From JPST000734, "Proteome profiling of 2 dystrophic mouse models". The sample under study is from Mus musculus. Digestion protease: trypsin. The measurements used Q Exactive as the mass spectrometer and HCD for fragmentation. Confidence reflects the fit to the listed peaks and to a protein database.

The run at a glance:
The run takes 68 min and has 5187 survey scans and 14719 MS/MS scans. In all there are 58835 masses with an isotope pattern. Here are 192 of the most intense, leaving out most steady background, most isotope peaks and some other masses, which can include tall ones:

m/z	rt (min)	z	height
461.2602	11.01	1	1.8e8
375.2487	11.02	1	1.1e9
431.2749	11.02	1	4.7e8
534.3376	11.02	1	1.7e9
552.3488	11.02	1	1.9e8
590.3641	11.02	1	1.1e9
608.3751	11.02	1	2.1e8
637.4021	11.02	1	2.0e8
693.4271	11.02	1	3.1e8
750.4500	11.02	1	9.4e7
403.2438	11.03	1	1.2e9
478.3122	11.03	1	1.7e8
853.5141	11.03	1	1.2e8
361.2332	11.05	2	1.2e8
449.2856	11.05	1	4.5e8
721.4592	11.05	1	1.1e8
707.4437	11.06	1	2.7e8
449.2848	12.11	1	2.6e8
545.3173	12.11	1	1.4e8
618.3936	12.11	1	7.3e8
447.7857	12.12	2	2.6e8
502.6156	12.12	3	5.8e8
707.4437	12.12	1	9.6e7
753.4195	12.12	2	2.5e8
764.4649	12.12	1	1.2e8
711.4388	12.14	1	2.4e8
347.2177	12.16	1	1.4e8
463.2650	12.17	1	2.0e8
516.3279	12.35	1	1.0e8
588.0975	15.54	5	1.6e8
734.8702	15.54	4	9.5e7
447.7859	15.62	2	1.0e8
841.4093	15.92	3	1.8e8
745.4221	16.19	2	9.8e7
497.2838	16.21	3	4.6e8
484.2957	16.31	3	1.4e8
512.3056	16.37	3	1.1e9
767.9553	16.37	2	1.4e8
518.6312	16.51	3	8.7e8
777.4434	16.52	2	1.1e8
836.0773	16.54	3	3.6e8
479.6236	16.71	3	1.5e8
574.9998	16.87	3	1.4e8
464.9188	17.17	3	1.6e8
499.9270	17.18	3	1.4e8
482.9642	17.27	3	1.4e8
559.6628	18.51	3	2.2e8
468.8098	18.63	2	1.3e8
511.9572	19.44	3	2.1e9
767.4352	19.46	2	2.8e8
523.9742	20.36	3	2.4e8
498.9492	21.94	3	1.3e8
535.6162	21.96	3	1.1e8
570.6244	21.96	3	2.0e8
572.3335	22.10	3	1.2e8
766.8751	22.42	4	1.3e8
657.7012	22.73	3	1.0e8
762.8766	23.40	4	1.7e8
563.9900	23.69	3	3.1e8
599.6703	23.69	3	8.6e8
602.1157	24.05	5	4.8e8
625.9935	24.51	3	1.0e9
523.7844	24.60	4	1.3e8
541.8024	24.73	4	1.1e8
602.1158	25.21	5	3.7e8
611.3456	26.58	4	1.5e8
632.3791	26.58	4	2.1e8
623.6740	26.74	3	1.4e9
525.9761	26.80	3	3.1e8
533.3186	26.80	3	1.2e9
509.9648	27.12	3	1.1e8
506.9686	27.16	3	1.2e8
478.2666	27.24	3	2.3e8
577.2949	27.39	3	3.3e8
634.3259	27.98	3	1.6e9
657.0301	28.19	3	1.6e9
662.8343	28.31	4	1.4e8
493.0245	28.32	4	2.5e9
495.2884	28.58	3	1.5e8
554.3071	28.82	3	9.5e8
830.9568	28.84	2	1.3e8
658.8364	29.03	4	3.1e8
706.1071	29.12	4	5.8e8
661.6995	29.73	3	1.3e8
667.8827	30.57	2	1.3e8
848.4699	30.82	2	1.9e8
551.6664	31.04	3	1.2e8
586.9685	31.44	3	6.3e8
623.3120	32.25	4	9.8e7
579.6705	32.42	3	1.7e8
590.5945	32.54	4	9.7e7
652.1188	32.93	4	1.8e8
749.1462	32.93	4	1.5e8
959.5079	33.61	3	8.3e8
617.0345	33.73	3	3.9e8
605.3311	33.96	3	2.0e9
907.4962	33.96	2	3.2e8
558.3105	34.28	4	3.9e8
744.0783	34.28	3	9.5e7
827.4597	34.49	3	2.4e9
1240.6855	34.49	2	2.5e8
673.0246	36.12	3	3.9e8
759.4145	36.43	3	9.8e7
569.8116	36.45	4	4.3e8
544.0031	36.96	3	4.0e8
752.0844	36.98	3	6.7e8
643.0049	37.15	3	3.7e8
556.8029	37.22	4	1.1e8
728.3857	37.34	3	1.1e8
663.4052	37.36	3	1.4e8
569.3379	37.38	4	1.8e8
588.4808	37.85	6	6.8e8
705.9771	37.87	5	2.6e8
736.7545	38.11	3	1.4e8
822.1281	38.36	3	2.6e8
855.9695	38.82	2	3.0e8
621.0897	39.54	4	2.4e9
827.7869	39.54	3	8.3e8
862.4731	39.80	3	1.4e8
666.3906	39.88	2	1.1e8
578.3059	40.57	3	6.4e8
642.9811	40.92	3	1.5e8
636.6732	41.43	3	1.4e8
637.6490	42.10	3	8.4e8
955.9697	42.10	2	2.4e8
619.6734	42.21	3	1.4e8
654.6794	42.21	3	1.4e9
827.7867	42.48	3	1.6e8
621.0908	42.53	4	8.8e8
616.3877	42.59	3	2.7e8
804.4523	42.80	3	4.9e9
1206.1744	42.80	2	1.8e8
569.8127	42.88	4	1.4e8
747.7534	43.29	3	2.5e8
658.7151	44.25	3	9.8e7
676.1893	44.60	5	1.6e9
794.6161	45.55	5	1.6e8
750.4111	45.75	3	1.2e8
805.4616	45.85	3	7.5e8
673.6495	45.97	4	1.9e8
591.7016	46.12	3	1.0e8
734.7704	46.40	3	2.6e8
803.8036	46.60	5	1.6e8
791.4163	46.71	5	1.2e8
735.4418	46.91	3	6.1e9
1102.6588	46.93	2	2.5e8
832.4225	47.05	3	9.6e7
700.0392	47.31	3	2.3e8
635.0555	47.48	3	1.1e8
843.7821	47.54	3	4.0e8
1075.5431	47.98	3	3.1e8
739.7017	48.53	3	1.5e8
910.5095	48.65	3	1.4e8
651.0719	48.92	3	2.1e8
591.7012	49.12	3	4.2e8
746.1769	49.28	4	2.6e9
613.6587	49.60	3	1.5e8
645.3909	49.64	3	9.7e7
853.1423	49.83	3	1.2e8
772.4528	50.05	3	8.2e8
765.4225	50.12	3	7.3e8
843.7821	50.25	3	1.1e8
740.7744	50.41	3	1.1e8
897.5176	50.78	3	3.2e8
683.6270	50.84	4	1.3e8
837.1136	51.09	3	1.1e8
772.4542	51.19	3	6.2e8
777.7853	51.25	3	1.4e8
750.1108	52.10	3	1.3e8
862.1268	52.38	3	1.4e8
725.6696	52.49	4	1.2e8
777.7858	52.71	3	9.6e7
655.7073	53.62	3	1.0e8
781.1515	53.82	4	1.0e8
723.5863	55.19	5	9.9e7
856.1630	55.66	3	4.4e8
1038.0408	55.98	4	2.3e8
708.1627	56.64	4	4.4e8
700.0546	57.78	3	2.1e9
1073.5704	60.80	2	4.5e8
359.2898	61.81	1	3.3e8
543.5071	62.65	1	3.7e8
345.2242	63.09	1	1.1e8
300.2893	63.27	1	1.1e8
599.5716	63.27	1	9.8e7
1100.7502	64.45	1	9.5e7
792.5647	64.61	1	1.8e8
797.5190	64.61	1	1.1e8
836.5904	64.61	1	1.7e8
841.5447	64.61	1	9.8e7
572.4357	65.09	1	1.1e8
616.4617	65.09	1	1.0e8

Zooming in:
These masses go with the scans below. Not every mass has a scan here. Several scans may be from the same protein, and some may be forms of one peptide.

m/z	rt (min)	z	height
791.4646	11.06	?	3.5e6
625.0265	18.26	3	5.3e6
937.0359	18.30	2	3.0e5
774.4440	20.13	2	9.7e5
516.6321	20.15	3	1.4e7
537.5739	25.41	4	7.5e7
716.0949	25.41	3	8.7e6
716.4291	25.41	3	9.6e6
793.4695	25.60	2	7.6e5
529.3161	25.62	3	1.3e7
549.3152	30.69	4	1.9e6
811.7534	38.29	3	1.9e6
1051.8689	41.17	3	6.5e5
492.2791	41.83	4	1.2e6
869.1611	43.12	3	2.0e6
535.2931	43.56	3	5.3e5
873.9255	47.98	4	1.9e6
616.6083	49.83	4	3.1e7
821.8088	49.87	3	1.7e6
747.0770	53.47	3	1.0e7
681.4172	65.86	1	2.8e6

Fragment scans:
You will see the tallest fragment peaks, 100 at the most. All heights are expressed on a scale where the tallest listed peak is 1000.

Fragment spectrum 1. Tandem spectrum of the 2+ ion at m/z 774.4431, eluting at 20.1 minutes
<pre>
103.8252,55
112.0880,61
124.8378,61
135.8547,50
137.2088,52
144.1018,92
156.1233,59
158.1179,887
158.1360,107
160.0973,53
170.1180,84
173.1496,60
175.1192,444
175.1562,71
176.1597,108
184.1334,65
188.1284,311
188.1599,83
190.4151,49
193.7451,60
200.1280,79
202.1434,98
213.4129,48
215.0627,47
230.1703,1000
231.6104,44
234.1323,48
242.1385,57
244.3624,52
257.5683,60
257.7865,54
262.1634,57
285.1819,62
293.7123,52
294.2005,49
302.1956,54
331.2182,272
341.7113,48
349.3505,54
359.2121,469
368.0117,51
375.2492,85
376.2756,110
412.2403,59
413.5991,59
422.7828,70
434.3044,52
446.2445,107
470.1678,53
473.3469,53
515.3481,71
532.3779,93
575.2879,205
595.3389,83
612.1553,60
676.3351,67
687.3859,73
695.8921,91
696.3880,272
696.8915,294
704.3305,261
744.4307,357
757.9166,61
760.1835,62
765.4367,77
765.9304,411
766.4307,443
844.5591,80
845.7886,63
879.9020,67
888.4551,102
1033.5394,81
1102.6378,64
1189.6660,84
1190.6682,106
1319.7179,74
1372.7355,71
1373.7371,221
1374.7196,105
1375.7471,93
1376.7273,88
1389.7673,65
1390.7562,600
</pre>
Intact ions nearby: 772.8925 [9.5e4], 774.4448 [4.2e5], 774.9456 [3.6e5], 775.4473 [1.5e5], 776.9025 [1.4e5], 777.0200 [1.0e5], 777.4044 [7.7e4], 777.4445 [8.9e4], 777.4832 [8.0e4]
Interpreted peaks: 175.1192 y1, 532.3779 y2, 844.5591 y5, 422.7828 y5^2+, 1102.6378 y7, 1189.6660 y8, 595.3389 y8^2+, 359.2121 b1, 446.2445 b2, 575.2879 b3, 704.3305 b4, 888.4551 b6, 687.3859 b8^2+, 515.3481 y2-17, 331.2182 a1, 676.3351 a4, 765.4367 p-18^2+, 765.9304 p-17^2+, 112.0880 immonium R-17, 230.1703 cleaved tag, 766.4307 p-17^2+ 13C, 1190.6682 y8 13C
Peptide call: [+229.1629]-ESEEALQK[+229.1629]R (confidence 98%)
Source protein: Ribosome-binding protein 1 (Rrbp1, Q99PL5)

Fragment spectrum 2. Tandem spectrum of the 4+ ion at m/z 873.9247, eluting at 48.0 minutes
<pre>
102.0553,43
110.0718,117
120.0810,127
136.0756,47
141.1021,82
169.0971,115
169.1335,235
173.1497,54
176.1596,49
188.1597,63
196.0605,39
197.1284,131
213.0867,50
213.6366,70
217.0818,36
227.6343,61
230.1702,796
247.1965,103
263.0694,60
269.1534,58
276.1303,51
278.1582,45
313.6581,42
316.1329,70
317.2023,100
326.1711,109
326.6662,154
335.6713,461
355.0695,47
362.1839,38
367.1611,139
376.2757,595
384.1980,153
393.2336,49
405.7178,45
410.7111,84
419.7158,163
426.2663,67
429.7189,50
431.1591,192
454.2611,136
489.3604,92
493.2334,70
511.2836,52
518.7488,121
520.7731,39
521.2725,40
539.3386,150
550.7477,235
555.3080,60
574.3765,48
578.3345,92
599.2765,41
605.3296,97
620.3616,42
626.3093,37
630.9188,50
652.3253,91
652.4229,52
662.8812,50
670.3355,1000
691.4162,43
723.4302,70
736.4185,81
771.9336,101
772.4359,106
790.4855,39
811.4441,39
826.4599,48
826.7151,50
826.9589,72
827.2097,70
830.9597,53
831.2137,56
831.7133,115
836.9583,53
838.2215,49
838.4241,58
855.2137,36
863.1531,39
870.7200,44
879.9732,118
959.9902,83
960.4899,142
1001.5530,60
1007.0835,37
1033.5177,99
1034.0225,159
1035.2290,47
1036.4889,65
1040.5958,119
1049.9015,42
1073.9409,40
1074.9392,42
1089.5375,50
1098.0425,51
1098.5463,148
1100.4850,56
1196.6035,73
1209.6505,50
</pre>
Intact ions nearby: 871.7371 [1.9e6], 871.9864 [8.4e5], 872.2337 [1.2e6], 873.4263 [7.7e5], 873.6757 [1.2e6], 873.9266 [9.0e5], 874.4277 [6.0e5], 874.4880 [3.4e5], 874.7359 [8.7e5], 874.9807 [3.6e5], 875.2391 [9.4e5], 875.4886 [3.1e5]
Interpreted peaks: 376.2757 y1, 489.3604 y2, 652.4229 y3, 1040.5958 y6, 662.8812 y8^2+, 736.4185 y9^2+, 771.9336 y10^2+, 879.9732 y12^2+, 959.9902 y13^2+, 1033.5177 y14^2+, 1098.0425 y15^2+, 317.2023 b1, 454.2611 b2, 227.6343 b2^2+, 555.3080 b3, 278.1582 b3^2+, 670.3355 b4, 335.6713 b4^2+, 384.1980 b5^2+, 838.4241 b6, 419.7158 b6^2+, 493.2334 b7^2+, 1100.4850 b8, 550.7477 b8^2+, 599.2765 b9^2+, 1089.5375 y15-17^2+, 269.1534 b3-18^2+, 652.3253 b4-18, 326.6662 b4-18^2+, 410.7111 b6-18^2+, 1036.4889 b8-64, 426.2663 a2, 141.1021 int. PA-28, 169.0971 int. PA, 169.1335 int. PV-28, 197.1284 int. PV, 213.0867 int. DP, 217.0818 int. TD, 263.0694 int. M[+15.9949]D, 316.1329 int. PAM[+15.9949], 326.1711 int. PVE, 431.1591 int. DPAM[+15.9949], 102.0553 immonium E, 110.0718 immonium H, 120.0810 immonium F, 136.0756 immonium Y, 230.1702 cleaved tag, 772.4359 y10^2+ 13C, 960.4899 y13^2+ 13C, 1034.0225 y14^2+ 13C, 1098.5463 y15^2+ 13C
Peptide call: [+229.1629]-SHTDPAM[+15.9949]DPVEFC[+57.0215]SEAFQRPYQYLK[+229.1629] with an M+2 precursor (confidence 99%)
Source protein: E3 ubiquitin-protein ligase RNF213 (Rnf213, E9Q555)

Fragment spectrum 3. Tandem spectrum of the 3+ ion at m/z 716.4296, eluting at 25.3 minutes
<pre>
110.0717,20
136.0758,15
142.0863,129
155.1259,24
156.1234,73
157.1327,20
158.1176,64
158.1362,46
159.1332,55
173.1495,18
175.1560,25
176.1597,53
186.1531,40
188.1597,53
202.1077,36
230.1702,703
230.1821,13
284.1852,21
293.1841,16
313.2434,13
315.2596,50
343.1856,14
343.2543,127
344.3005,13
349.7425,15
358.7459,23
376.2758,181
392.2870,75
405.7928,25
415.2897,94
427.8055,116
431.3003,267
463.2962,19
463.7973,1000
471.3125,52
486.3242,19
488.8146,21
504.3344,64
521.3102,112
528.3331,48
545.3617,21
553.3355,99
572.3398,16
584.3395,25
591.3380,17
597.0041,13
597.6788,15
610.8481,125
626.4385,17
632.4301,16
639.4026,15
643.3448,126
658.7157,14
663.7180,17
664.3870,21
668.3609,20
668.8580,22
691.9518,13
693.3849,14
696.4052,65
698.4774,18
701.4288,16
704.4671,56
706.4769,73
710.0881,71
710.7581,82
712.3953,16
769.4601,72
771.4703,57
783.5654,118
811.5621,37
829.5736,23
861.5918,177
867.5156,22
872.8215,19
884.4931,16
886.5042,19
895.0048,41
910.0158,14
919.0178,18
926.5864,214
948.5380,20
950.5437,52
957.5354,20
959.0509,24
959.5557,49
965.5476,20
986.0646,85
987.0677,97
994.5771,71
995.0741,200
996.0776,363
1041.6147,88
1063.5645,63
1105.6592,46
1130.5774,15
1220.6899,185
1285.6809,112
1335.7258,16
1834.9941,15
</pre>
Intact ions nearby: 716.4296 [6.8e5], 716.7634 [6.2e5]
Interpreted peaks: no ion series assigned
Peptide call: no peptide assigned

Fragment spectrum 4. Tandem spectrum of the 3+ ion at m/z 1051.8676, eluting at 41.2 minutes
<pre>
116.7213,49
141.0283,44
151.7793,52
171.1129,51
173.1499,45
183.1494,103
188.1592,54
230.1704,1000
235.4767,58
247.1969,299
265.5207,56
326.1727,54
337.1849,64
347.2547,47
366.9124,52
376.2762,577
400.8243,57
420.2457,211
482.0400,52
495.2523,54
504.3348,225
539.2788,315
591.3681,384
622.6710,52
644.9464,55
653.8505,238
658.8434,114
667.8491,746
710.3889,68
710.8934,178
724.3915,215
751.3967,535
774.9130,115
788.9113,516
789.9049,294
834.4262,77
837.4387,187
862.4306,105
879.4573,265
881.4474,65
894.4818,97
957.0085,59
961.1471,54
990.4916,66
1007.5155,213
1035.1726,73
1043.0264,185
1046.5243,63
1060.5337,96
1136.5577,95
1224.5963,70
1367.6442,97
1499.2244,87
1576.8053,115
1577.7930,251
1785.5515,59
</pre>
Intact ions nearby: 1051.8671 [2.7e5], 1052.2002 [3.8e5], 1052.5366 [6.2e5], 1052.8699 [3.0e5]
Interpreted peaks: 376.2762 y1, 504.3348 y2, 591.3681 y3, 751.3967 y4, 879.4573 y5, 1007.5155 y6, 1136.5577 y7, 1367.6442 y10, 1577.7930 y12, 420.2457 b1, 539.2788 b7^2+, 667.8491 b10^2+, 724.3915 b11^2+, 1576.8053 b12, 788.9113 b12^2+, 837.4387 b13^2+, 862.4306 y5-17, 990.4916 y6-17, 495.2523 y6-18^2+, 834.4262 b5-17, 1060.5337 b7-17, 658.8434 b10-18^2+, 957.0085 b16-18^2+, 171.1129 int. VA, 326.1727 int. PEV, 230.1704 cleaved tag
Peptide call: [+229.1629]-W[+3.9949]SSTRPEVASIEPLGSSEQQC[+57.0215]SQK[+229.1629] (confidence 90%)
Source protein: Nuclear pore membrane glycoprotein 210 (Nup210, Q9QY81)

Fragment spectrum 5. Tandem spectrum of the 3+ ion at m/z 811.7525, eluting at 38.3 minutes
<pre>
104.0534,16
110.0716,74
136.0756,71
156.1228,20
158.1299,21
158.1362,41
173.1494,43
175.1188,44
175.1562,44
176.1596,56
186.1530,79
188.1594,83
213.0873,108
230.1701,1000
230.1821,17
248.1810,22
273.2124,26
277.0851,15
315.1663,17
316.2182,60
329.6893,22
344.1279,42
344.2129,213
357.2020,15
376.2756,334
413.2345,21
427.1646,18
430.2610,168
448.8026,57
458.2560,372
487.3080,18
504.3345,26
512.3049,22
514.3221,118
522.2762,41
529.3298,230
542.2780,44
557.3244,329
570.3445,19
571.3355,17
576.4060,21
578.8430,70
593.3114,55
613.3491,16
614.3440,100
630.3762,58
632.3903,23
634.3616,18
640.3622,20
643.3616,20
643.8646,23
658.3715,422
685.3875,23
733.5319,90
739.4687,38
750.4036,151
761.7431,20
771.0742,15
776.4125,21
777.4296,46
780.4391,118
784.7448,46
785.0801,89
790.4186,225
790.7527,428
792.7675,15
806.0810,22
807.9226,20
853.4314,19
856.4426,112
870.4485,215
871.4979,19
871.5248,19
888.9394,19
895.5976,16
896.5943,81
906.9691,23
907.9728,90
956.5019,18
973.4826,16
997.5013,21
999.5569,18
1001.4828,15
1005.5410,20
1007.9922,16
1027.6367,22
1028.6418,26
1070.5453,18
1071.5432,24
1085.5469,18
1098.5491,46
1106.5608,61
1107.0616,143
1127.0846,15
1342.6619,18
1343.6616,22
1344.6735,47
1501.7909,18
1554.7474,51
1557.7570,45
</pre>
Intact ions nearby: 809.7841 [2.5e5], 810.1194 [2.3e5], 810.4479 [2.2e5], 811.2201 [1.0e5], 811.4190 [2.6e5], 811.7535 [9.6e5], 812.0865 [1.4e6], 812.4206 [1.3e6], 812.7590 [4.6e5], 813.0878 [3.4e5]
Interpreted peaks: 376.2756 y1, 733.5319 y2, 896.5943 y3, 448.8026 y3^2+, 1027.6367 y4, 514.3221 y4^2+, 578.8430 y5^2+, 643.3616 y6^2+, 344.2129 b1, 458.2560 b2, 557.3244 b3, 658.3715 b4, 870.4485 b6, 1001.4828 b7, 634.3616 y6-18^2+, 640.3622 b4-18, 853.4314 b6-17, 316.2182 a1, 430.2610 a2, 529.3298 a3, 630.3762 a4, 790.4186 p-64^3+, 806.0810 p-17^3+, 315.1663 int. NVT, 344.1279 int. PDM, 104.0534 immonium M, 136.0756 immonium Y, 230.1701 cleaved tag, 643.8646 y6^2+ 13C, 790.7527 p-64^3+ 13C, 1028.6418 y4 13C
Peptide call: [+229.1629]-NNVTPDMM[+15.9949]EEMYK[+229.1629]K[+229.1629] (confidence 80%); or [+229.1629]-NNVTPDM[+15.9949]MEEMYK[+229.1629]K[+229.1629] (confidence 15%)
These differ only in where the modification sits.
Source protein: Large ribosomal subunit protein uL18 (Rpl5, P47962)

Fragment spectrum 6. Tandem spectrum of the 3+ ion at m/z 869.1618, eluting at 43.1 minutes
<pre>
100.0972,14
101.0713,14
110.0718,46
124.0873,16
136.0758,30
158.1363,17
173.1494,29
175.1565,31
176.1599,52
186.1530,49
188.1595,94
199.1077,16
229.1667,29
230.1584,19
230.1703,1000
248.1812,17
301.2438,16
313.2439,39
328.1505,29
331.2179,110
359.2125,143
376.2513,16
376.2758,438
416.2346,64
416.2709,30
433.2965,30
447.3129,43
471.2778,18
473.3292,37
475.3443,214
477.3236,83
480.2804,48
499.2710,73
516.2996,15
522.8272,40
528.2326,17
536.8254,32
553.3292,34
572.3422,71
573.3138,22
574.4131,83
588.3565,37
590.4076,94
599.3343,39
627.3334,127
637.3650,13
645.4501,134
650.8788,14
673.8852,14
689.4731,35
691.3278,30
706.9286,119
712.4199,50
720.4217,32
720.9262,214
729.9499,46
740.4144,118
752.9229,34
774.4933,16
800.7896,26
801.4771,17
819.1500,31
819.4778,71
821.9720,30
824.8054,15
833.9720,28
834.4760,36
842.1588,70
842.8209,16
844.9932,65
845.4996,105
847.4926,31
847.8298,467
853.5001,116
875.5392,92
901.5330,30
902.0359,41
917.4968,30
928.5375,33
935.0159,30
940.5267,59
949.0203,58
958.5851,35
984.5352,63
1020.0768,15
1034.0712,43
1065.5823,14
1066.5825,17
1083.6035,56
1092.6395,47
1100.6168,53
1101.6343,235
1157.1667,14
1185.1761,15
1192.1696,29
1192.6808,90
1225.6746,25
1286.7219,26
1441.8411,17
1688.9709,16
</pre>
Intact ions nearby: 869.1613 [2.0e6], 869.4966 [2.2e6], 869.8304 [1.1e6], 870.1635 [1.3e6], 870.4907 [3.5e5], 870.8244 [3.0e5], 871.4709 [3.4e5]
Interpreted peaks: 376.2758 y1, 475.3443 y2, 574.4131 y3, 645.4501 y4, 774.4933 y5, 875.5392 y6, 1101.6343 y8, 729.9499 y9^2+, 801.4771 y10^2+, 1688.9709 y11, 844.9932 y11^2+, 901.5330 y12^2+, 359.2125 b1, 416.2346 b2, 691.3278 b4, 917.4968 b6, 752.9229 b9^2+, 499.2710 b3-64, 627.3334 b4-64, 740.4144 b5-64, 853.5001 b6-64, 940.5267 b7-64, 331.2179 a1, 847.8298 p-64^3+, 328.1505 int. PET, 528.2326 int. PETEA, 588.3565 int. SE[+14.0157]K[+229.1629], 101.0713 immonium Q, 230.1703 cleaved tag, 845.4996 y11^2+ 13C, 902.0359 y12^2+ 13C
Peptide call: [+229.1629]-EGM[+15.9949]QLISE[+14.0157]K[+229.1629]PETEAVVK[+229.1629] (confidence 90%)
Source protein: Spectrin beta chain, non-erythrocytic 1 (Sptbn1, Q62261)

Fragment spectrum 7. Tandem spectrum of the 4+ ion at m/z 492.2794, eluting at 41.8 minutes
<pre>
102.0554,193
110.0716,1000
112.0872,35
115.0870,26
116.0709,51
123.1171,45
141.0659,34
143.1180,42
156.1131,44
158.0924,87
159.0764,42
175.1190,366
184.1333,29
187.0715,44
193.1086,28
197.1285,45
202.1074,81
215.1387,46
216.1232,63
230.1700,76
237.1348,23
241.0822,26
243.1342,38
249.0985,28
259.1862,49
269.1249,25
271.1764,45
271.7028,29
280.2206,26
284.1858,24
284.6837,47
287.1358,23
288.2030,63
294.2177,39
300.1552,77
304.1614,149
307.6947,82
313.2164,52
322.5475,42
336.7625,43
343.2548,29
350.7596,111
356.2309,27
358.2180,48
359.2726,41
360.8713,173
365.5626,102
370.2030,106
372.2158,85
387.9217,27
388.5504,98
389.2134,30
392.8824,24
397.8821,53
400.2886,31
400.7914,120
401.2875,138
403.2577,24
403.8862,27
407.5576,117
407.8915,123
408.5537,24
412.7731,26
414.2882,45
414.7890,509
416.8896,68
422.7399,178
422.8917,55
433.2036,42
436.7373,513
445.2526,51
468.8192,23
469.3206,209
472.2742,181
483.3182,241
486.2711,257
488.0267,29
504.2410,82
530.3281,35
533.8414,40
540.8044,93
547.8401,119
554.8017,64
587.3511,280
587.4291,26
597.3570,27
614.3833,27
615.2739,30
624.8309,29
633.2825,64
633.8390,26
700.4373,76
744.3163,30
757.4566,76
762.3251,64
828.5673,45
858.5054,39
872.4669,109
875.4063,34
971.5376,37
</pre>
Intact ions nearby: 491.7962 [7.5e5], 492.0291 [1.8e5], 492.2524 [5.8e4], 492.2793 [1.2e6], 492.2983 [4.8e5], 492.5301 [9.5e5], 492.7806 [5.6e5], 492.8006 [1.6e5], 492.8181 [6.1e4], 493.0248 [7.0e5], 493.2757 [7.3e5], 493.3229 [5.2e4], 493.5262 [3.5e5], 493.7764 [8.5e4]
Interpreted peaks: 175.1190 y1, 288.2030 y2, 401.2875 y3, 530.3281 y4, 587.3511 y5, 700.4373 y6, 757.4566 y7, 858.5054 y8, 343.2548 b1, 614.3833 b3, 307.6947 b3^2+, 372.2158 b4^2+, 872.4669 b5, 436.7373 b5^2+, 971.5376 b6, 486.2711 b6^2+, 554.8017 b7^2+, 370.2030 b7^3+, 403.8862 b8^3+, 633.8390 b9^2+, 422.8917 b9^3+, 158.0924 y1-17, 271.1764 y2-17, 597.3570 b3-17, 624.8309 b9-18^2+, 488.0267 p-17^4+, 141.0659 int. TG-18, 159.0764 int. TG, 187.0715 int. GE, 215.1387 int. EL-28, 237.1348 int. VH, 243.1342 int. EL, 300.1552 int. LGE, 102.0554 immonium E, 110.0716 immonium H, 112.0872 immonium R-17, 230.1700 cleaved tag
Peptide call: [+229.1629]-LRDEEVHTGLGELLR (confidence 99%)
Source protein: Serpin H1 (Serpinh1, P19324)

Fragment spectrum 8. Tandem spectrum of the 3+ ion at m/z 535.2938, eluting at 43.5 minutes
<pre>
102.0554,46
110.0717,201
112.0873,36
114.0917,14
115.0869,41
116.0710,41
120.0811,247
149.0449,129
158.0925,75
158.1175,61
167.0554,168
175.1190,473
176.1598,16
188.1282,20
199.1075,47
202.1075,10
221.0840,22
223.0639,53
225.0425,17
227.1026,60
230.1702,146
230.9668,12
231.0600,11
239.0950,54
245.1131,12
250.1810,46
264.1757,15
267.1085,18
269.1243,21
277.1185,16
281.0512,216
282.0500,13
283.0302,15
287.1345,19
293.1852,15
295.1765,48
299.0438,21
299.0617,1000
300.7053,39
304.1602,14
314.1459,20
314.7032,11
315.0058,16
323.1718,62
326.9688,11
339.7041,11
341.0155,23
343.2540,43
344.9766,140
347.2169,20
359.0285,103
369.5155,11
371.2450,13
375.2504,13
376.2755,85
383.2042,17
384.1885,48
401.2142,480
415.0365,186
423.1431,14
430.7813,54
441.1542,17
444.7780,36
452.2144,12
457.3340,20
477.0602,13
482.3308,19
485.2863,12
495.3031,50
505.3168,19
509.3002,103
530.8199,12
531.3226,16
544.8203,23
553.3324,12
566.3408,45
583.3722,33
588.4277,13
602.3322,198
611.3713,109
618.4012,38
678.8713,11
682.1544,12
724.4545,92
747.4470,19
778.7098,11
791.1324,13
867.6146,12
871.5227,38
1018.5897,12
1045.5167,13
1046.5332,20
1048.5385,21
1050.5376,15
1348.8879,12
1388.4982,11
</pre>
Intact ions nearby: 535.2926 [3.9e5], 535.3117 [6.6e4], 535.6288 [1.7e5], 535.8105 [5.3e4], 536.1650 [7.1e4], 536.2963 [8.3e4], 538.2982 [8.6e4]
Interpreted peaks: 175.1190 y1, 304.1602 y2, 401.2142 y3, 343.2540 b1, 250.1810 b2^2+, 314.7032 b3^2+, 371.2450 b4^2+, 444.7780 b5^2+, 509.3002 b6^2+, 544.8203 b7^2+, 602.3322 b8^2+, 158.0925 y1-17, 287.1345 y2-17, 383.2042 y3-18, 384.1885 y3-17, 482.3308 b2-17, 611.3713 b3-17, 724.4545 b4-17, 871.5227 b5-17, 102.0554 immonium E, 112.0873 immonium R-17, 120.0811 immonium F, 230.1702 cleaved tag
Peptide call: [+229.1629]-LRELFEADPER (confidence 99%)
Source protein: Glucose-6-phosphate isomerase (Gpi, P06745)

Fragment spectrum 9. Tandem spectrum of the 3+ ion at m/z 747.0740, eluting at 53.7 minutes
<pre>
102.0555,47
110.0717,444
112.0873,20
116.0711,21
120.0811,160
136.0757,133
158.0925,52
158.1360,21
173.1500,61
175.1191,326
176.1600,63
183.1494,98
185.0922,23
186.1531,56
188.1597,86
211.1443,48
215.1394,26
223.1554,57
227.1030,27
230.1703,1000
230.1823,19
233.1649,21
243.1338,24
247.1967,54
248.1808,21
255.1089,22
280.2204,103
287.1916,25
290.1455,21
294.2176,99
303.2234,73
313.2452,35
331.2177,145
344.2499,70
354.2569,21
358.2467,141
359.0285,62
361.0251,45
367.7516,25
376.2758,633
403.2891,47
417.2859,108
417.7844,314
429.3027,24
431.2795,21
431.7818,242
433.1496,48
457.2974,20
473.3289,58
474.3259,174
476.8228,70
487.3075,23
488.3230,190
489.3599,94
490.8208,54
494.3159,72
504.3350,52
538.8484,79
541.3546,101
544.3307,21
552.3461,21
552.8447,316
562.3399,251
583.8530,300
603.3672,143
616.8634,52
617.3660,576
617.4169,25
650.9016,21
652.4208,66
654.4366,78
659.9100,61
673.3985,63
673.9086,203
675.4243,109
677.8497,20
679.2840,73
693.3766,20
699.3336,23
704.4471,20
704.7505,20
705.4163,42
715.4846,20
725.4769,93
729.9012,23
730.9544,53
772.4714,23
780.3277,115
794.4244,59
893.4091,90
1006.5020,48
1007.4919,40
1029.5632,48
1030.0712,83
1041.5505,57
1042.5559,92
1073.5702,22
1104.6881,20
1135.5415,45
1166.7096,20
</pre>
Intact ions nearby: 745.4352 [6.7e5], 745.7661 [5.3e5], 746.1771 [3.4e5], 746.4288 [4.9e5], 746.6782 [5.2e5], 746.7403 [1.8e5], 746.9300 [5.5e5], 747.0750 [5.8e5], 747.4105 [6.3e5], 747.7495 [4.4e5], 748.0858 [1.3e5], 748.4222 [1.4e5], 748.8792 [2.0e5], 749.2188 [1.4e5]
Interpreted peaks: 175.1191 y1, 290.1455 y2, 679.2840 y5, 780.3277 y6, 893.4091 y7, 1006.5020 y8, 1135.5415 y9, 294.2176 b1^2+, 715.4846 b2, 358.2467 b2^2+, 431.7818 b3^2+, 488.3230 b4^2+, 1104.6881 b5, 552.8447 b5^2+, 617.3660 b6^2+, 673.9086 b7^2+, 158.0925 y1-17, 433.1496 y3-17, 544.3307 b5-17^2+, 102.0555 immonium E, 112.0873 immonium R-17, 120.0811 immonium F, 230.1703 cleaved tag
Peptide call: [+229.1629]-K[+229.1629]QFLEELLTTQC[+57.0215]DR (confidence 99%)
Source protein: Myosin regulatory light chain 11 (Myl11, P97457)

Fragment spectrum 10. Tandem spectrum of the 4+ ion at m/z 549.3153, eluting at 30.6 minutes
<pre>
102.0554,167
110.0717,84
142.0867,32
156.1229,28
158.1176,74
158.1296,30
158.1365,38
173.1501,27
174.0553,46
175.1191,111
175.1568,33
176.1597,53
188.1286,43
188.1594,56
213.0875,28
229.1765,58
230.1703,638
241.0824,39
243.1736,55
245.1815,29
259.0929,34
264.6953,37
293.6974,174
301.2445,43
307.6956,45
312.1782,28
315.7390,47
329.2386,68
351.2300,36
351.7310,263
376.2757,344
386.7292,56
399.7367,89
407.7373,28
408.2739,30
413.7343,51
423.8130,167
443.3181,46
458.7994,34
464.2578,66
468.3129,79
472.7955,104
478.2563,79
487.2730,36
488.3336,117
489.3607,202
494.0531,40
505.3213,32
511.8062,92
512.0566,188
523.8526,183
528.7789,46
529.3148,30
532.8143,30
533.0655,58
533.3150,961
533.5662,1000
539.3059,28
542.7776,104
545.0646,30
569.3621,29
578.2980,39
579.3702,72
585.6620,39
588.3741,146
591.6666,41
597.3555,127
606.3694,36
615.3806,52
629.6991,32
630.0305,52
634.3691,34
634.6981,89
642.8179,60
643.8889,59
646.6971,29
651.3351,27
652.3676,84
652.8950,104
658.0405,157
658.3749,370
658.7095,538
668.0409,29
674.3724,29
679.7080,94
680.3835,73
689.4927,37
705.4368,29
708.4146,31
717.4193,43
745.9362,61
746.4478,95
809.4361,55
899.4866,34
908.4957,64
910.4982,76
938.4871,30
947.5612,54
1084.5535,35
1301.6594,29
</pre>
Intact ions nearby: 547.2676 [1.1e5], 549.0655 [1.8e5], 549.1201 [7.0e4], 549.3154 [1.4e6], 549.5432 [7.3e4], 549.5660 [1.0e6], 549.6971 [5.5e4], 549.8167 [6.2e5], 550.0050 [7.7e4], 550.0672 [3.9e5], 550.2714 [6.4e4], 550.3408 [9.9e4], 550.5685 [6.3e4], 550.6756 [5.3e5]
Interpreted peaks: 376.2757 y1, 489.3607 y2, 245.1815 y2^2+, 423.8130 y3^2+, 488.3336 y4^2+, 523.8526 y5^2+, 588.3741 y6^2+, 652.8950 y7^2+, 717.4193 y8^2+, 329.2386 b1, 243.1736 b2^2+, 307.6956 b3^2+, 579.3702 y6-18^2+, 643.8889 y7-18^2+, 708.4146 y8-18^2+, 468.3129 b2-17, 597.3555 b3-17, 1084.5535 b7-64, 301.2445 a1, 533.3150 p-64^4+, 102.0554 immonium E, 230.1703 cleaved tag, 533.5662 p-64^4+ 13C
Peptide call: [+229.1629]-VREM[+15.9949]EEEAEK[+229.1629]LK[+229.1629] (confidence 99%)
Source protein: Bcl-2-like protein 2 (Gm20521, D3Z5F7)

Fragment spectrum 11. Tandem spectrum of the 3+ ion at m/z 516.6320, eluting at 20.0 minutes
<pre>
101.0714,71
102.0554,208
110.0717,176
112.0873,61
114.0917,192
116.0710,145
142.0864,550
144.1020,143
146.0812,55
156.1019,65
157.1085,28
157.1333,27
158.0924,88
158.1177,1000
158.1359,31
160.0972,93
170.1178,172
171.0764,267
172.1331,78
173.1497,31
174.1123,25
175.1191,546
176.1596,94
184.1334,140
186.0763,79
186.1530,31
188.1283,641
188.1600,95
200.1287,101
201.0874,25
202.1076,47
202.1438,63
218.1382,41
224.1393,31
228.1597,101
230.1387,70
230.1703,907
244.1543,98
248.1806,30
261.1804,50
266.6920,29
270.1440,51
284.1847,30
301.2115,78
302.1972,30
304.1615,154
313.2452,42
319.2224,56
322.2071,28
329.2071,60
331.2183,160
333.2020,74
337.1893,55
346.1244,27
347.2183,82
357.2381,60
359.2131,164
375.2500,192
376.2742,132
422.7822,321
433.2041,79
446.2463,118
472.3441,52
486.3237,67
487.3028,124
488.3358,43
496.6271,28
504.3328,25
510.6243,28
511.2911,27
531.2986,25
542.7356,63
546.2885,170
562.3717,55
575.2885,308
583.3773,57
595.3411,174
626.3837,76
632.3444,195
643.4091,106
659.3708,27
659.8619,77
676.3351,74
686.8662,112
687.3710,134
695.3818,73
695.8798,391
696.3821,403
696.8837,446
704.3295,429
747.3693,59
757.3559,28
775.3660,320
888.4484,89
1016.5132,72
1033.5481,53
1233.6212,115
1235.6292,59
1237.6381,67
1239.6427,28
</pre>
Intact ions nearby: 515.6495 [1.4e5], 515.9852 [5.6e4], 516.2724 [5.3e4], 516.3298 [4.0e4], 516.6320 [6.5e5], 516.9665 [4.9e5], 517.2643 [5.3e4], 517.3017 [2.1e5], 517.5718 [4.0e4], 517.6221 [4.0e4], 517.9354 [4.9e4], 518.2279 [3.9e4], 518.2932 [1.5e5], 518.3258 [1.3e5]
Same neutral mass as scan 1, in a different charge state and at about the same time. Shared peaks include scan 1's b1, b2, b3, b4, b6, y1, y5^2+ and y8^2+.
Interpreted peaks: 175.1191 y1, 266.6920 y2^2+, 422.7822 y5^2+, 487.3028 y6^2+, 595.3411 y8^2+, 359.2131 b1, 446.2463 b2, 575.2885 b3, 704.3295 b4, 775.3660 b5, 888.4484 b6, 1016.5132 b7, 157.1085 y1-18, 158.0924 y1-17, 643.4091 y3-17, 322.2071 y3-17^2+, 757.3559 b5-18, 331.2183 a1, 676.3351 a4, 747.3693 a5, 510.6243 p-18^3+, 346.1244 int. SEE, 101.0714 immonium Q, 102.0554 immonium E, 112.0873 immonium R-17, 230.1703 cleaved tag
Peptide call: [+229.1629]-ESEEALQK[+229.1629]R (confidence 99%)
Source protein: Ribosome-binding protein 1 (Rrbp1, Q99PL5)

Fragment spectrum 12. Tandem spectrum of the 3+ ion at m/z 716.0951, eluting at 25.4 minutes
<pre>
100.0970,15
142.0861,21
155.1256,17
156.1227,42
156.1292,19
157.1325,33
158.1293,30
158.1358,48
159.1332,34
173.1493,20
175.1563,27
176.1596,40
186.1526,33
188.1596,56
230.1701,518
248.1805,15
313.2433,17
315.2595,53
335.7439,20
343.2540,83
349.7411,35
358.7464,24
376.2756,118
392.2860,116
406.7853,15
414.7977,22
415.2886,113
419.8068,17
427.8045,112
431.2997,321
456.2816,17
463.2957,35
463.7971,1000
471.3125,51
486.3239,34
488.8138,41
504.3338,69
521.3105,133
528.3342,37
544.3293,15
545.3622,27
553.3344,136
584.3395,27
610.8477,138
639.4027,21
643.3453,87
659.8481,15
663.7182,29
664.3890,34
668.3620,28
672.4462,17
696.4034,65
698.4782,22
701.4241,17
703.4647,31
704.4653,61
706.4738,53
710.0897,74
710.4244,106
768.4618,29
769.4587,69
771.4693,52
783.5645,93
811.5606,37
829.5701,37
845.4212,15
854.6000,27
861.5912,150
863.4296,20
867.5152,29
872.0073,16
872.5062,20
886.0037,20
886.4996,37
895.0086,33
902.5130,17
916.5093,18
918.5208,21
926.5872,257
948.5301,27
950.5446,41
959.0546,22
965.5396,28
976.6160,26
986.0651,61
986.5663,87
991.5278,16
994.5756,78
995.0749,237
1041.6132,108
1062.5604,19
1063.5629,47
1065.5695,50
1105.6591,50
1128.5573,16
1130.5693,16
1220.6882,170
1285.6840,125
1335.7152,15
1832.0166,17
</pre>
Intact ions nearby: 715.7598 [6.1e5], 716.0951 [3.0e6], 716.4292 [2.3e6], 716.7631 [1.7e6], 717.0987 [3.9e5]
Interpreted peaks: no ion series assigned
Peptide call: no peptide assigned

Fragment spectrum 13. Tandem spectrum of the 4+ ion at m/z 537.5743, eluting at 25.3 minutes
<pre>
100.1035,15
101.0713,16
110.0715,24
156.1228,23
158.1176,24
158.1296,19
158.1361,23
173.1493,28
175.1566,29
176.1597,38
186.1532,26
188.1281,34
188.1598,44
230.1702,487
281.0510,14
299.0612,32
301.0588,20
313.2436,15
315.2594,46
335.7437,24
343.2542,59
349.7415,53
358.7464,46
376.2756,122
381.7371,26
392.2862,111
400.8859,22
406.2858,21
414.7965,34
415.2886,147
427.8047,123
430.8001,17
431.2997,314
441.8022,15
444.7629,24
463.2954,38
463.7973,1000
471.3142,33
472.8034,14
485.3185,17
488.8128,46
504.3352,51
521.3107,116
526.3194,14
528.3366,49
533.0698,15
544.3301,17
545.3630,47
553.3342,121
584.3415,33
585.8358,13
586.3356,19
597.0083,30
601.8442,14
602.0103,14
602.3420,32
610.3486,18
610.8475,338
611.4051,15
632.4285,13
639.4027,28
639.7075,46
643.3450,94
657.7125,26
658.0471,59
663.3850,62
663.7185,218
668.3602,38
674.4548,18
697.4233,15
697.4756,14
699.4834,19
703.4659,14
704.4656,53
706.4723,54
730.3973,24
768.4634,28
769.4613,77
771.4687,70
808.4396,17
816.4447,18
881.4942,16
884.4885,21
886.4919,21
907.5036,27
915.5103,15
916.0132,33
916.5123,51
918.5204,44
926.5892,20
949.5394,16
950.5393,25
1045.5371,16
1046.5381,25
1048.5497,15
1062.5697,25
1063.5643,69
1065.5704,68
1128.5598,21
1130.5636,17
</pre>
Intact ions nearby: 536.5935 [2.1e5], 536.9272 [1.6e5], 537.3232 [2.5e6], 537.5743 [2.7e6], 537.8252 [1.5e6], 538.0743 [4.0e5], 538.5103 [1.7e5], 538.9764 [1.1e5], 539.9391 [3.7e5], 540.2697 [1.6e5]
Interpreted peaks: no ion series assigned
Peptide call: unidentified

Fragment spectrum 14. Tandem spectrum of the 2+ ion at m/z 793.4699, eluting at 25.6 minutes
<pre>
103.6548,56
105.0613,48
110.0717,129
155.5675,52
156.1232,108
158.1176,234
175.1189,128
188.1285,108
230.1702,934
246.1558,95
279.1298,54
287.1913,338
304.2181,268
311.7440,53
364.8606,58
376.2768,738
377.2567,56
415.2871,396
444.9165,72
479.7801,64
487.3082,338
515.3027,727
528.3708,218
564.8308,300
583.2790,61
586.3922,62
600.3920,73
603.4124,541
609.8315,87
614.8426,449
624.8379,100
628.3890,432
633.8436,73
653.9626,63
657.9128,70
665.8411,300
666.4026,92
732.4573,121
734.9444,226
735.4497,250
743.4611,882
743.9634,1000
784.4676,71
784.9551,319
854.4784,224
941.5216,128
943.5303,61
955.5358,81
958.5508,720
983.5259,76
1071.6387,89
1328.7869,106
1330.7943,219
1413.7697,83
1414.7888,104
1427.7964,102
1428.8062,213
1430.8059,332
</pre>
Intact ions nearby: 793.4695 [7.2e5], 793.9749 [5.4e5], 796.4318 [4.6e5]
Interpreted peaks: 376.2768 y1, 603.4124 y3, 732.4573 y4, 958.5508 y6, 479.7801 y6^2+, 1071.6387 y7, 287.1913 b1, 515.3027 b2, 628.3890 b3, 854.4784 b5, 983.5259 b6, 586.3922 y3-17, 941.5216 y6-17, 487.3082 a2, 600.3920 a3, 955.5358 a6, 784.4676 p-18^2+, 784.9551 p-17^2+, 230.1702 cleaved tag
Peptide call: [+229.1629]-GK[+100.0160]LPEEARK[+229.1629] (confidence 90%)
Source protein: Glucose-6-phosphate isomerase (Gpi, P06745)

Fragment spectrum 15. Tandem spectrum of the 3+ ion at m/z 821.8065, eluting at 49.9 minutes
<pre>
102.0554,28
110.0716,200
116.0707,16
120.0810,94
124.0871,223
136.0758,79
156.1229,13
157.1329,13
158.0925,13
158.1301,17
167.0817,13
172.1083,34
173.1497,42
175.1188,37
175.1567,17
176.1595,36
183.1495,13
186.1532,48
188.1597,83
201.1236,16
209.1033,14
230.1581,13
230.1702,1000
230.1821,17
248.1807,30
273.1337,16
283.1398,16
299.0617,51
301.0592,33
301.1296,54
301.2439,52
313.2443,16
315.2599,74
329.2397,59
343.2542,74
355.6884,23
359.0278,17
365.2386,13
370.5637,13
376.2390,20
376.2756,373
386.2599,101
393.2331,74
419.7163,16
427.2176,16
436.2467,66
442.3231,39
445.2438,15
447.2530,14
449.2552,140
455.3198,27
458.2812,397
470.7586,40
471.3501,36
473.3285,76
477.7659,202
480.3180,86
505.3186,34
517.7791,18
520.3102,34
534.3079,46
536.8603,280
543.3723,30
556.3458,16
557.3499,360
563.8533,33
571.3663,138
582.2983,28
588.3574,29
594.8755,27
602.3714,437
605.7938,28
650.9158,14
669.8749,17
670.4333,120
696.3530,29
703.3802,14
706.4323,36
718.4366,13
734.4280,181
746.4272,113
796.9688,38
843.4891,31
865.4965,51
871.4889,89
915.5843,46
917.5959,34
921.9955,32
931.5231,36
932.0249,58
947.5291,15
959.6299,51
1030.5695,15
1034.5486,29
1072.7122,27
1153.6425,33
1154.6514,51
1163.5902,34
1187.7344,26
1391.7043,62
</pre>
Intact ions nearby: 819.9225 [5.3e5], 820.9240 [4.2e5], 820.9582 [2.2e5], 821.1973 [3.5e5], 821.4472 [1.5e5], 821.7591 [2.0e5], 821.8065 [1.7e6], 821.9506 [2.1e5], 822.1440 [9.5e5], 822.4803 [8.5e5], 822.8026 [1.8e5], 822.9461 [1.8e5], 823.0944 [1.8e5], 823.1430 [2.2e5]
Interpreted peaks: 376.2756 y1, 505.3186 y2, 602.3714 y3, 959.6299 y4, 480.3180 y4^2+, 1072.7122 y5, 536.8603 y5^2+, 1187.7344 y6, 650.9158 y7^2+, 796.9688 y9^2+, 865.4965 y10^2+, 343.2542 b1, 458.2812 b2, 571.3663 b3, 734.4280 b4, 871.4889 b5, 436.2467 b5^2+, 1034.5486 b6, 517.7791 b6^2+, 1163.5902 b7, 582.2983 b7^2+, 1391.7043 b9, 696.3530 b9^2+, 931.5231 b11^2+, 706.4323 y8-18^2+, 315.2599 a1, 543.3723 a3, 843.4891 a5, 273.1337 int. YH-28, 301.1296 int. YH, 455.3198 int. K[+229.1629]P, 471.3501 int. IK[+229.1629], 102.0554 immonium E, 110.0716 immonium H, 136.0758 immonium Y, 230.1702 cleaved tag, 932.0249 b11^2+ 13C
Peptide call: [+229.1629]-IDIYHYELDIK[+229.1629]PEK[+229.1629] (confidence 99%)
Source protein: Protein argonaute-2 (Ago2, Q8CJG0)

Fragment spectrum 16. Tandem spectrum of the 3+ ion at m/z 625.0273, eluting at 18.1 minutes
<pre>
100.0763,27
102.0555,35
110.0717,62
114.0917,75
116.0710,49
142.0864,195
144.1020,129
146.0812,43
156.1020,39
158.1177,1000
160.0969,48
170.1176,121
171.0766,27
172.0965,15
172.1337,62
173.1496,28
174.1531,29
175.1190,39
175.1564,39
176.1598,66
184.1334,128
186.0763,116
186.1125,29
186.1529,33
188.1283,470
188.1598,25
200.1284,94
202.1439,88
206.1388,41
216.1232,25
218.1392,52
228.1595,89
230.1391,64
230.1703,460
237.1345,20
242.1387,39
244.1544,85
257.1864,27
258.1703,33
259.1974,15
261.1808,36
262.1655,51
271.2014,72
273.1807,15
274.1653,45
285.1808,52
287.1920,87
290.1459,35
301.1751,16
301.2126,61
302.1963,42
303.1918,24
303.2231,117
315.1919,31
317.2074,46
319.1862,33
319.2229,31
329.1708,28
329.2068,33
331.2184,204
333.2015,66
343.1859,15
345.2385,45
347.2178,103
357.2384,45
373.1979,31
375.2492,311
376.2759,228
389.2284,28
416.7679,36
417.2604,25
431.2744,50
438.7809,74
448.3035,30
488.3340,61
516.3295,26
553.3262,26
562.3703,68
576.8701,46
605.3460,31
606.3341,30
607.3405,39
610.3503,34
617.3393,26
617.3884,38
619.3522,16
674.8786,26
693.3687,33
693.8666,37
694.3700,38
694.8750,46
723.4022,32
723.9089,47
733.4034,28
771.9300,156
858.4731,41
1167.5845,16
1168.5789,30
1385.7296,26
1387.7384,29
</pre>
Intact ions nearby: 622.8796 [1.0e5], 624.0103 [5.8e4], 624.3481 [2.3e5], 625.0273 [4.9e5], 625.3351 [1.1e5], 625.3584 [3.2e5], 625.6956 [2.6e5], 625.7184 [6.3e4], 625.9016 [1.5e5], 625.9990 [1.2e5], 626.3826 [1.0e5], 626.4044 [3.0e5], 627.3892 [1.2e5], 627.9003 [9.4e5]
Interpreted peaks: 376.2759 y1, 605.3460 y3, 733.4034 y4, 674.8786 y7^2+, 723.4022 y8^2+, 771.9300 y9^2+, 331.2184 b1, 303.2231 a1, 619.3522 p-17^3+, 102.0555 immonium E, 230.1703 cleaved tag, 723.9089 y8^2+ 13C
Peptide call: [+229.1629]-TPPK[+229.1629]EEQNDK[+229.1629] (confidence 90%)
Source protein: Protein odr-4 homolog (Odr4, Q4PJX1)

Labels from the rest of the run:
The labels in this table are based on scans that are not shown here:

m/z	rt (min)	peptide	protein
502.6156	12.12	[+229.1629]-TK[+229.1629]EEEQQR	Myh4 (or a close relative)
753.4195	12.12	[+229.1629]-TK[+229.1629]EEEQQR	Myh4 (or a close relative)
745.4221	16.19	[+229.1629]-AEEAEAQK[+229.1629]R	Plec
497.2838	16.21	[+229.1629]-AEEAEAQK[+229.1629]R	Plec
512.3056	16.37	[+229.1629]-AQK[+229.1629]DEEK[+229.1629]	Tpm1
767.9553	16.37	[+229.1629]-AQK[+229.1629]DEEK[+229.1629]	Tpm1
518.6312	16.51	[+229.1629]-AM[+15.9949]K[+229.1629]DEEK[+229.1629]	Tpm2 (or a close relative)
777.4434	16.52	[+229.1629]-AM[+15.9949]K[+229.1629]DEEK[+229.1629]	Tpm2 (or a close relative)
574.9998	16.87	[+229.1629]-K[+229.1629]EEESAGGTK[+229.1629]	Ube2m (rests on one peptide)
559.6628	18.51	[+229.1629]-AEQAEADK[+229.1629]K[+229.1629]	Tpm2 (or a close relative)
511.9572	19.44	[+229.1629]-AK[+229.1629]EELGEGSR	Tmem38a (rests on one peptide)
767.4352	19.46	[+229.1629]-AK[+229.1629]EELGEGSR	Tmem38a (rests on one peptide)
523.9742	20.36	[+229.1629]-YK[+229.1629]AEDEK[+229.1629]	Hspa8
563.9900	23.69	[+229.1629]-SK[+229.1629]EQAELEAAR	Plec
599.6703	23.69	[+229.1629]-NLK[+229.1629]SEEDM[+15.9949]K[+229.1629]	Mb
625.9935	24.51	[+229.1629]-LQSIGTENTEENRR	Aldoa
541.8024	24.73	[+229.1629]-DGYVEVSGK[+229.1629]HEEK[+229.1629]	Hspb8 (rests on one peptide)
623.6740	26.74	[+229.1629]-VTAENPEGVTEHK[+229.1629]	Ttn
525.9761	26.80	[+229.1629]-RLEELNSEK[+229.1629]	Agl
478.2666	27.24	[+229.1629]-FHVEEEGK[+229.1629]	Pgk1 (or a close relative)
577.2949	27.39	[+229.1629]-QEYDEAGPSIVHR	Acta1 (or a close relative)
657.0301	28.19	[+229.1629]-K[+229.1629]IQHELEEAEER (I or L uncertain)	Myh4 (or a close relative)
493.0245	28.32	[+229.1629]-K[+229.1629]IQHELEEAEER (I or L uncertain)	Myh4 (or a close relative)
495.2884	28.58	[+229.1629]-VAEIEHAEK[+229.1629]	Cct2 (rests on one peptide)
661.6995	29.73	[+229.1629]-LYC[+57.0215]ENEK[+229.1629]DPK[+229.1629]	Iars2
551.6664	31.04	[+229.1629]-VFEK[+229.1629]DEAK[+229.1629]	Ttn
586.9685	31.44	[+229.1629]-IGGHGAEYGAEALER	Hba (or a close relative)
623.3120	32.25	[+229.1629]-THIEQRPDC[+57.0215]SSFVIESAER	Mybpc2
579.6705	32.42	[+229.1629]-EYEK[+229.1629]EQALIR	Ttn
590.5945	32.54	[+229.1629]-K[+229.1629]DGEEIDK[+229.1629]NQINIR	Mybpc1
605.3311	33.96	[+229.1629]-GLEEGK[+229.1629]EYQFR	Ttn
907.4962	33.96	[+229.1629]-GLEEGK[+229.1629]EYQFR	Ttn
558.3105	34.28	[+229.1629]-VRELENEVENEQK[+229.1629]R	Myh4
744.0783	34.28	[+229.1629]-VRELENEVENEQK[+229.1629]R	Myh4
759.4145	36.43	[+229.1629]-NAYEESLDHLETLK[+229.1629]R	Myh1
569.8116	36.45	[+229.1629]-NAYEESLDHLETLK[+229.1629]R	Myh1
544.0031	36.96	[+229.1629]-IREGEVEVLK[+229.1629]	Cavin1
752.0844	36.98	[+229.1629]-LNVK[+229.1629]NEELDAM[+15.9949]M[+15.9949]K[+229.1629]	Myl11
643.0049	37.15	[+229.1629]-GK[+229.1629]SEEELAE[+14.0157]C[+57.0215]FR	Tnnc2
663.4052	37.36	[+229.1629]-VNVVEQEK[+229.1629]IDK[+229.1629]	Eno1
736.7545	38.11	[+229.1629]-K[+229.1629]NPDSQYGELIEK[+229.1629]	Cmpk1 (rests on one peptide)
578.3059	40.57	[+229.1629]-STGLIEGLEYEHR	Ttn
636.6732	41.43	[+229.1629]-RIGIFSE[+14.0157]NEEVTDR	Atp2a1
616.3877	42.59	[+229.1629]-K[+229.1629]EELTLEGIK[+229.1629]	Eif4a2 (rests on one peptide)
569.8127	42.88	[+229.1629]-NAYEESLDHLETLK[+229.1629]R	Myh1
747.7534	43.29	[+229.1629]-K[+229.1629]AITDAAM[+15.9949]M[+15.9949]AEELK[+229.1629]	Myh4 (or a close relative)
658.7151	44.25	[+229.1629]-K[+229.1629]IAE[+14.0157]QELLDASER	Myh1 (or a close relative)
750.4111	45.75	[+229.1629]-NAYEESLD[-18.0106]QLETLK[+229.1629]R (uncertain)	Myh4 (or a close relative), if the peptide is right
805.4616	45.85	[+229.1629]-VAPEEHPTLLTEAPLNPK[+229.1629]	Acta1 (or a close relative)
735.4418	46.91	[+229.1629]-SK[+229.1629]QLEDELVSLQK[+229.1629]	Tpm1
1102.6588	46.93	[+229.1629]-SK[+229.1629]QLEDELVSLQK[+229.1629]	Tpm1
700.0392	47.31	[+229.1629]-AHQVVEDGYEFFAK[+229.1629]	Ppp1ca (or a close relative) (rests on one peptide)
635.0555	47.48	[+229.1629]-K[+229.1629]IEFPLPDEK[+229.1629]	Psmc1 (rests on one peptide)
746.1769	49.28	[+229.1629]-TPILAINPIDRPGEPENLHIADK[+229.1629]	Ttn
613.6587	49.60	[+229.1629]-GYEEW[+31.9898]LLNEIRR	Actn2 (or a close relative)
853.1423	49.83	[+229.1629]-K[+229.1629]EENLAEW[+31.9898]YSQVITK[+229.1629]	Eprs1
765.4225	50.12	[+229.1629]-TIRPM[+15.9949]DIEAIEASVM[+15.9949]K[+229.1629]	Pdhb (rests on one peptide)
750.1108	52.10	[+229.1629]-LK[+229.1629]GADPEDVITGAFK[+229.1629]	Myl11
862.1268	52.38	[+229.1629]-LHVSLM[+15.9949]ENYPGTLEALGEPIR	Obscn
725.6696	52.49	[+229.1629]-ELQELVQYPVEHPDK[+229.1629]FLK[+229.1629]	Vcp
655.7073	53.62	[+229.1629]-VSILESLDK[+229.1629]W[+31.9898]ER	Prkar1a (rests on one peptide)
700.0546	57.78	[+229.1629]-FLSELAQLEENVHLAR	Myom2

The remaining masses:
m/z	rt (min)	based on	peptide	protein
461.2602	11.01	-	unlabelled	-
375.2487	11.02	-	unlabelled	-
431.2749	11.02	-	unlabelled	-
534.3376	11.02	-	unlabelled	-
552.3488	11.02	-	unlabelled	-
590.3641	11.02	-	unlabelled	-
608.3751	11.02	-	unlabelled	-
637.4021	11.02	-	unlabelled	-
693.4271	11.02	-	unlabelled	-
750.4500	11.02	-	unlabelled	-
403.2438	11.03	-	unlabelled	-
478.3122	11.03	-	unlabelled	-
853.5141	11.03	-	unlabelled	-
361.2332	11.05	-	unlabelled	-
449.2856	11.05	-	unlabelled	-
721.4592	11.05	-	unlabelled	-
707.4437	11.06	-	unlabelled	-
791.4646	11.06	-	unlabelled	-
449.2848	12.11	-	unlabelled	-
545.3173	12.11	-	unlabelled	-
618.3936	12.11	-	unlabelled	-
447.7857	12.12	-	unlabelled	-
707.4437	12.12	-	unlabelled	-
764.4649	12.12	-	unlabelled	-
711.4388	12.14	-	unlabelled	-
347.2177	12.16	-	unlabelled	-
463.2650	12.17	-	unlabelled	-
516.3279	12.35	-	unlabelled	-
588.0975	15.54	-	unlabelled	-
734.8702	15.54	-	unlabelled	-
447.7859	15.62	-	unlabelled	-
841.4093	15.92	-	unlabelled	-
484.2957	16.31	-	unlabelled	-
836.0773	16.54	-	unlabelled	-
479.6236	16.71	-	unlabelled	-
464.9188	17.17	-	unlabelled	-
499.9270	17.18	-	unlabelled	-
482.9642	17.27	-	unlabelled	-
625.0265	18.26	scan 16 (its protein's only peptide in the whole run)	[+229.1629]-TPPK[+229.1629]EEQNDK[+229.1629]	Odr4 (rests on one peptide)
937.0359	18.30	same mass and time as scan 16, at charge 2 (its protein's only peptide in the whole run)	[+229.1629]-TPPK[+229.1629]EEQNDK[+229.1629]	Odr4 (rests on one peptide)
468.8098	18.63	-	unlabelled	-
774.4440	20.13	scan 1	[+229.1629]-ESEEALQK[+229.1629]R	Rrbp1
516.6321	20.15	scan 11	[+229.1629]-ESEEALQK[+229.1629]R	Rrbp1
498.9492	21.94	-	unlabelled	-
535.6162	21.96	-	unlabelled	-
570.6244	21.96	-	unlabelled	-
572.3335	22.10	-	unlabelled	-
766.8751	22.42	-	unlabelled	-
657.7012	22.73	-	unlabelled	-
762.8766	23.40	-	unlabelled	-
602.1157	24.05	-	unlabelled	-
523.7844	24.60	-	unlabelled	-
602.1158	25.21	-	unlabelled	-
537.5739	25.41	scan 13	unlabelled	-
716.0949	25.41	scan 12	unlabelled	-
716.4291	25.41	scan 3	unlabelled	-
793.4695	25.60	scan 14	[+229.1629]-GK[+100.0160]LPEEARK[+229.1629]	Gpi
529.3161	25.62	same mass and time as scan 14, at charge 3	[+229.1629]-GK[+100.0160]LPEEARK[+229.1629]	Gpi
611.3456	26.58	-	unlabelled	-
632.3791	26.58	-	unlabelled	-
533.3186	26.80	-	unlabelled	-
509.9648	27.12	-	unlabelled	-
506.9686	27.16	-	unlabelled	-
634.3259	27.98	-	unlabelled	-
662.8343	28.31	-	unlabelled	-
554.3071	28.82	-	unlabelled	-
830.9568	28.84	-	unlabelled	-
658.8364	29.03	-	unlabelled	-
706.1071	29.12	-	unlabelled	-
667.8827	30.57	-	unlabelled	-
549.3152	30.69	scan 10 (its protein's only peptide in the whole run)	[+229.1629]-VREM[+15.9949]EEEAEK[+229.1629]LK[+229.1629]	Bcl-2-like protein 2 (D3Z5F7) (rests on one peptide)
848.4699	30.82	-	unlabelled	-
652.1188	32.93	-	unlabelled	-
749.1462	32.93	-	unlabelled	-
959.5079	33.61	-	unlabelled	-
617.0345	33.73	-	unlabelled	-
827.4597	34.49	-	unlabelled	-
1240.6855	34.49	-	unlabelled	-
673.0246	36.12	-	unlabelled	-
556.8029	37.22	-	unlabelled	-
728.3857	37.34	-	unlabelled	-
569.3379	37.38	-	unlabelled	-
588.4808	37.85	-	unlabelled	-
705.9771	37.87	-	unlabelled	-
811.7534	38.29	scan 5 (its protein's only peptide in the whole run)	[+229.1629]-NNVTPDMM[+15.9949]EEMYK[+229.1629]K[+229.1629] (site uncertain)	Rpl5 (rests on one peptide)
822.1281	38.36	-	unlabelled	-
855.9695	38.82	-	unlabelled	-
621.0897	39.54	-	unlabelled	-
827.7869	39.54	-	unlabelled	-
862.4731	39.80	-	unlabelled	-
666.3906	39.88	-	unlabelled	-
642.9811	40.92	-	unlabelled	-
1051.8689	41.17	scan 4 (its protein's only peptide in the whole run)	[+229.1629]-W[+3.9949]SSTRPEVASIEPLGSSEQQC[+57.0215]SQK[+229.1629]	Nup210 (rests on one peptide)
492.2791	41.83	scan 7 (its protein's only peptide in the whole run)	[+229.1629]-LRDEEVHTGLGELLR	Serpinh1 (rests on one peptide)
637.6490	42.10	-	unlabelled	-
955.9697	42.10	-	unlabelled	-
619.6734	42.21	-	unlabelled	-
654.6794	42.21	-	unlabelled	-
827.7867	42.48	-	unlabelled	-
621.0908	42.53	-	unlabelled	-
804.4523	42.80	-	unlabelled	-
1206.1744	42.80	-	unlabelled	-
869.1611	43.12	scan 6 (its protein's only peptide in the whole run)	[+229.1629]-EGM[+15.9949]QLISE[+14.0157]K[+229.1629]PETEAVVK[+229.1629]	Sptbn1 (rests on one peptide)
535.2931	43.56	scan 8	[+229.1629]-LRELFEADPER	Gpi
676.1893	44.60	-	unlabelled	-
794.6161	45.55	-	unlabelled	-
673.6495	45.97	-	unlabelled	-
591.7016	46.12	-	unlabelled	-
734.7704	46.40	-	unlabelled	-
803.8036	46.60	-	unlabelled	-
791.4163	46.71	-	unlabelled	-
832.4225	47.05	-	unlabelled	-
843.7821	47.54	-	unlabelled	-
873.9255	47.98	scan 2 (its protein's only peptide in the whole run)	[+229.1629]-SHTDPAM[+15.9949]DPVEFC[+57.0215]SEAFQRPYQYLK[+229.1629] with an M+2 precursor	Rnf213 (rests on one peptide)
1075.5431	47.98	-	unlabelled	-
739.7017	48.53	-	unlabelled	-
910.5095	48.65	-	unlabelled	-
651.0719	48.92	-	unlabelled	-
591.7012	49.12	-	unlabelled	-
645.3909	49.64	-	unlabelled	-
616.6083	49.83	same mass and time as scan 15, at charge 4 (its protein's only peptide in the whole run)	[+229.1629]-IDIYHYELDIK[+229.1629]PEK[+229.1629]	Ago2 (rests on one peptide)
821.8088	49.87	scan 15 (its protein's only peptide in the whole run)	[+229.1629]-IDIYHYELDIK[+229.1629]PEK[+229.1629]	Ago2 (rests on one peptide)
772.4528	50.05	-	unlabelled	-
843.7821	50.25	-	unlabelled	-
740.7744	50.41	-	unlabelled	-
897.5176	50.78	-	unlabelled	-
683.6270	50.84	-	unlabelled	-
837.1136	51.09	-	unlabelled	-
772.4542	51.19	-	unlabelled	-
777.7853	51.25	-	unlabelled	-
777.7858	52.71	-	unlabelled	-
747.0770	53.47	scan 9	[+229.1629]-K[+229.1629]QFLEELLTTQC[+57.0215]DR	Myl11
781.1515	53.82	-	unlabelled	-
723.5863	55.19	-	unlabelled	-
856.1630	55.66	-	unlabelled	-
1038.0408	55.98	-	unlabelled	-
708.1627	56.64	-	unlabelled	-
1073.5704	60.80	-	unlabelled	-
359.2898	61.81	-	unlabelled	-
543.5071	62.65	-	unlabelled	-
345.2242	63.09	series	probably an ethoxylated polymer, in a series with steps of C2H4O	-
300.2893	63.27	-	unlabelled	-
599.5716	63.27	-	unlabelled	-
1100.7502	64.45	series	probably an ethoxylated polymer, in a series with steps of C2H4O	-
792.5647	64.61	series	probably an ethoxylated polymer, in a series with steps of C2H4O	-
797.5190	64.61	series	probably an ethoxylated polymer, in a series with steps of C2H4O	-
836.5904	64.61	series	probably an ethoxylated polymer, in a series with steps of C2H4O	-
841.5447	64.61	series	probably an ethoxylated polymer, in a series with steps of C2H4O	-
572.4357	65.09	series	probably an ethoxylated polymer, in a series with steps of C2H4O	-
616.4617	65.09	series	probably an ethoxylated polymer, in a series with steps of C2H4O	-
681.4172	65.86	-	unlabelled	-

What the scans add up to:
- Scans 8 and 14: 2 peptides of Glucose-6-phosphate isomerase (Gpi, P06745). These scans cover residues 26-36 and 439-447 of its 558 residues.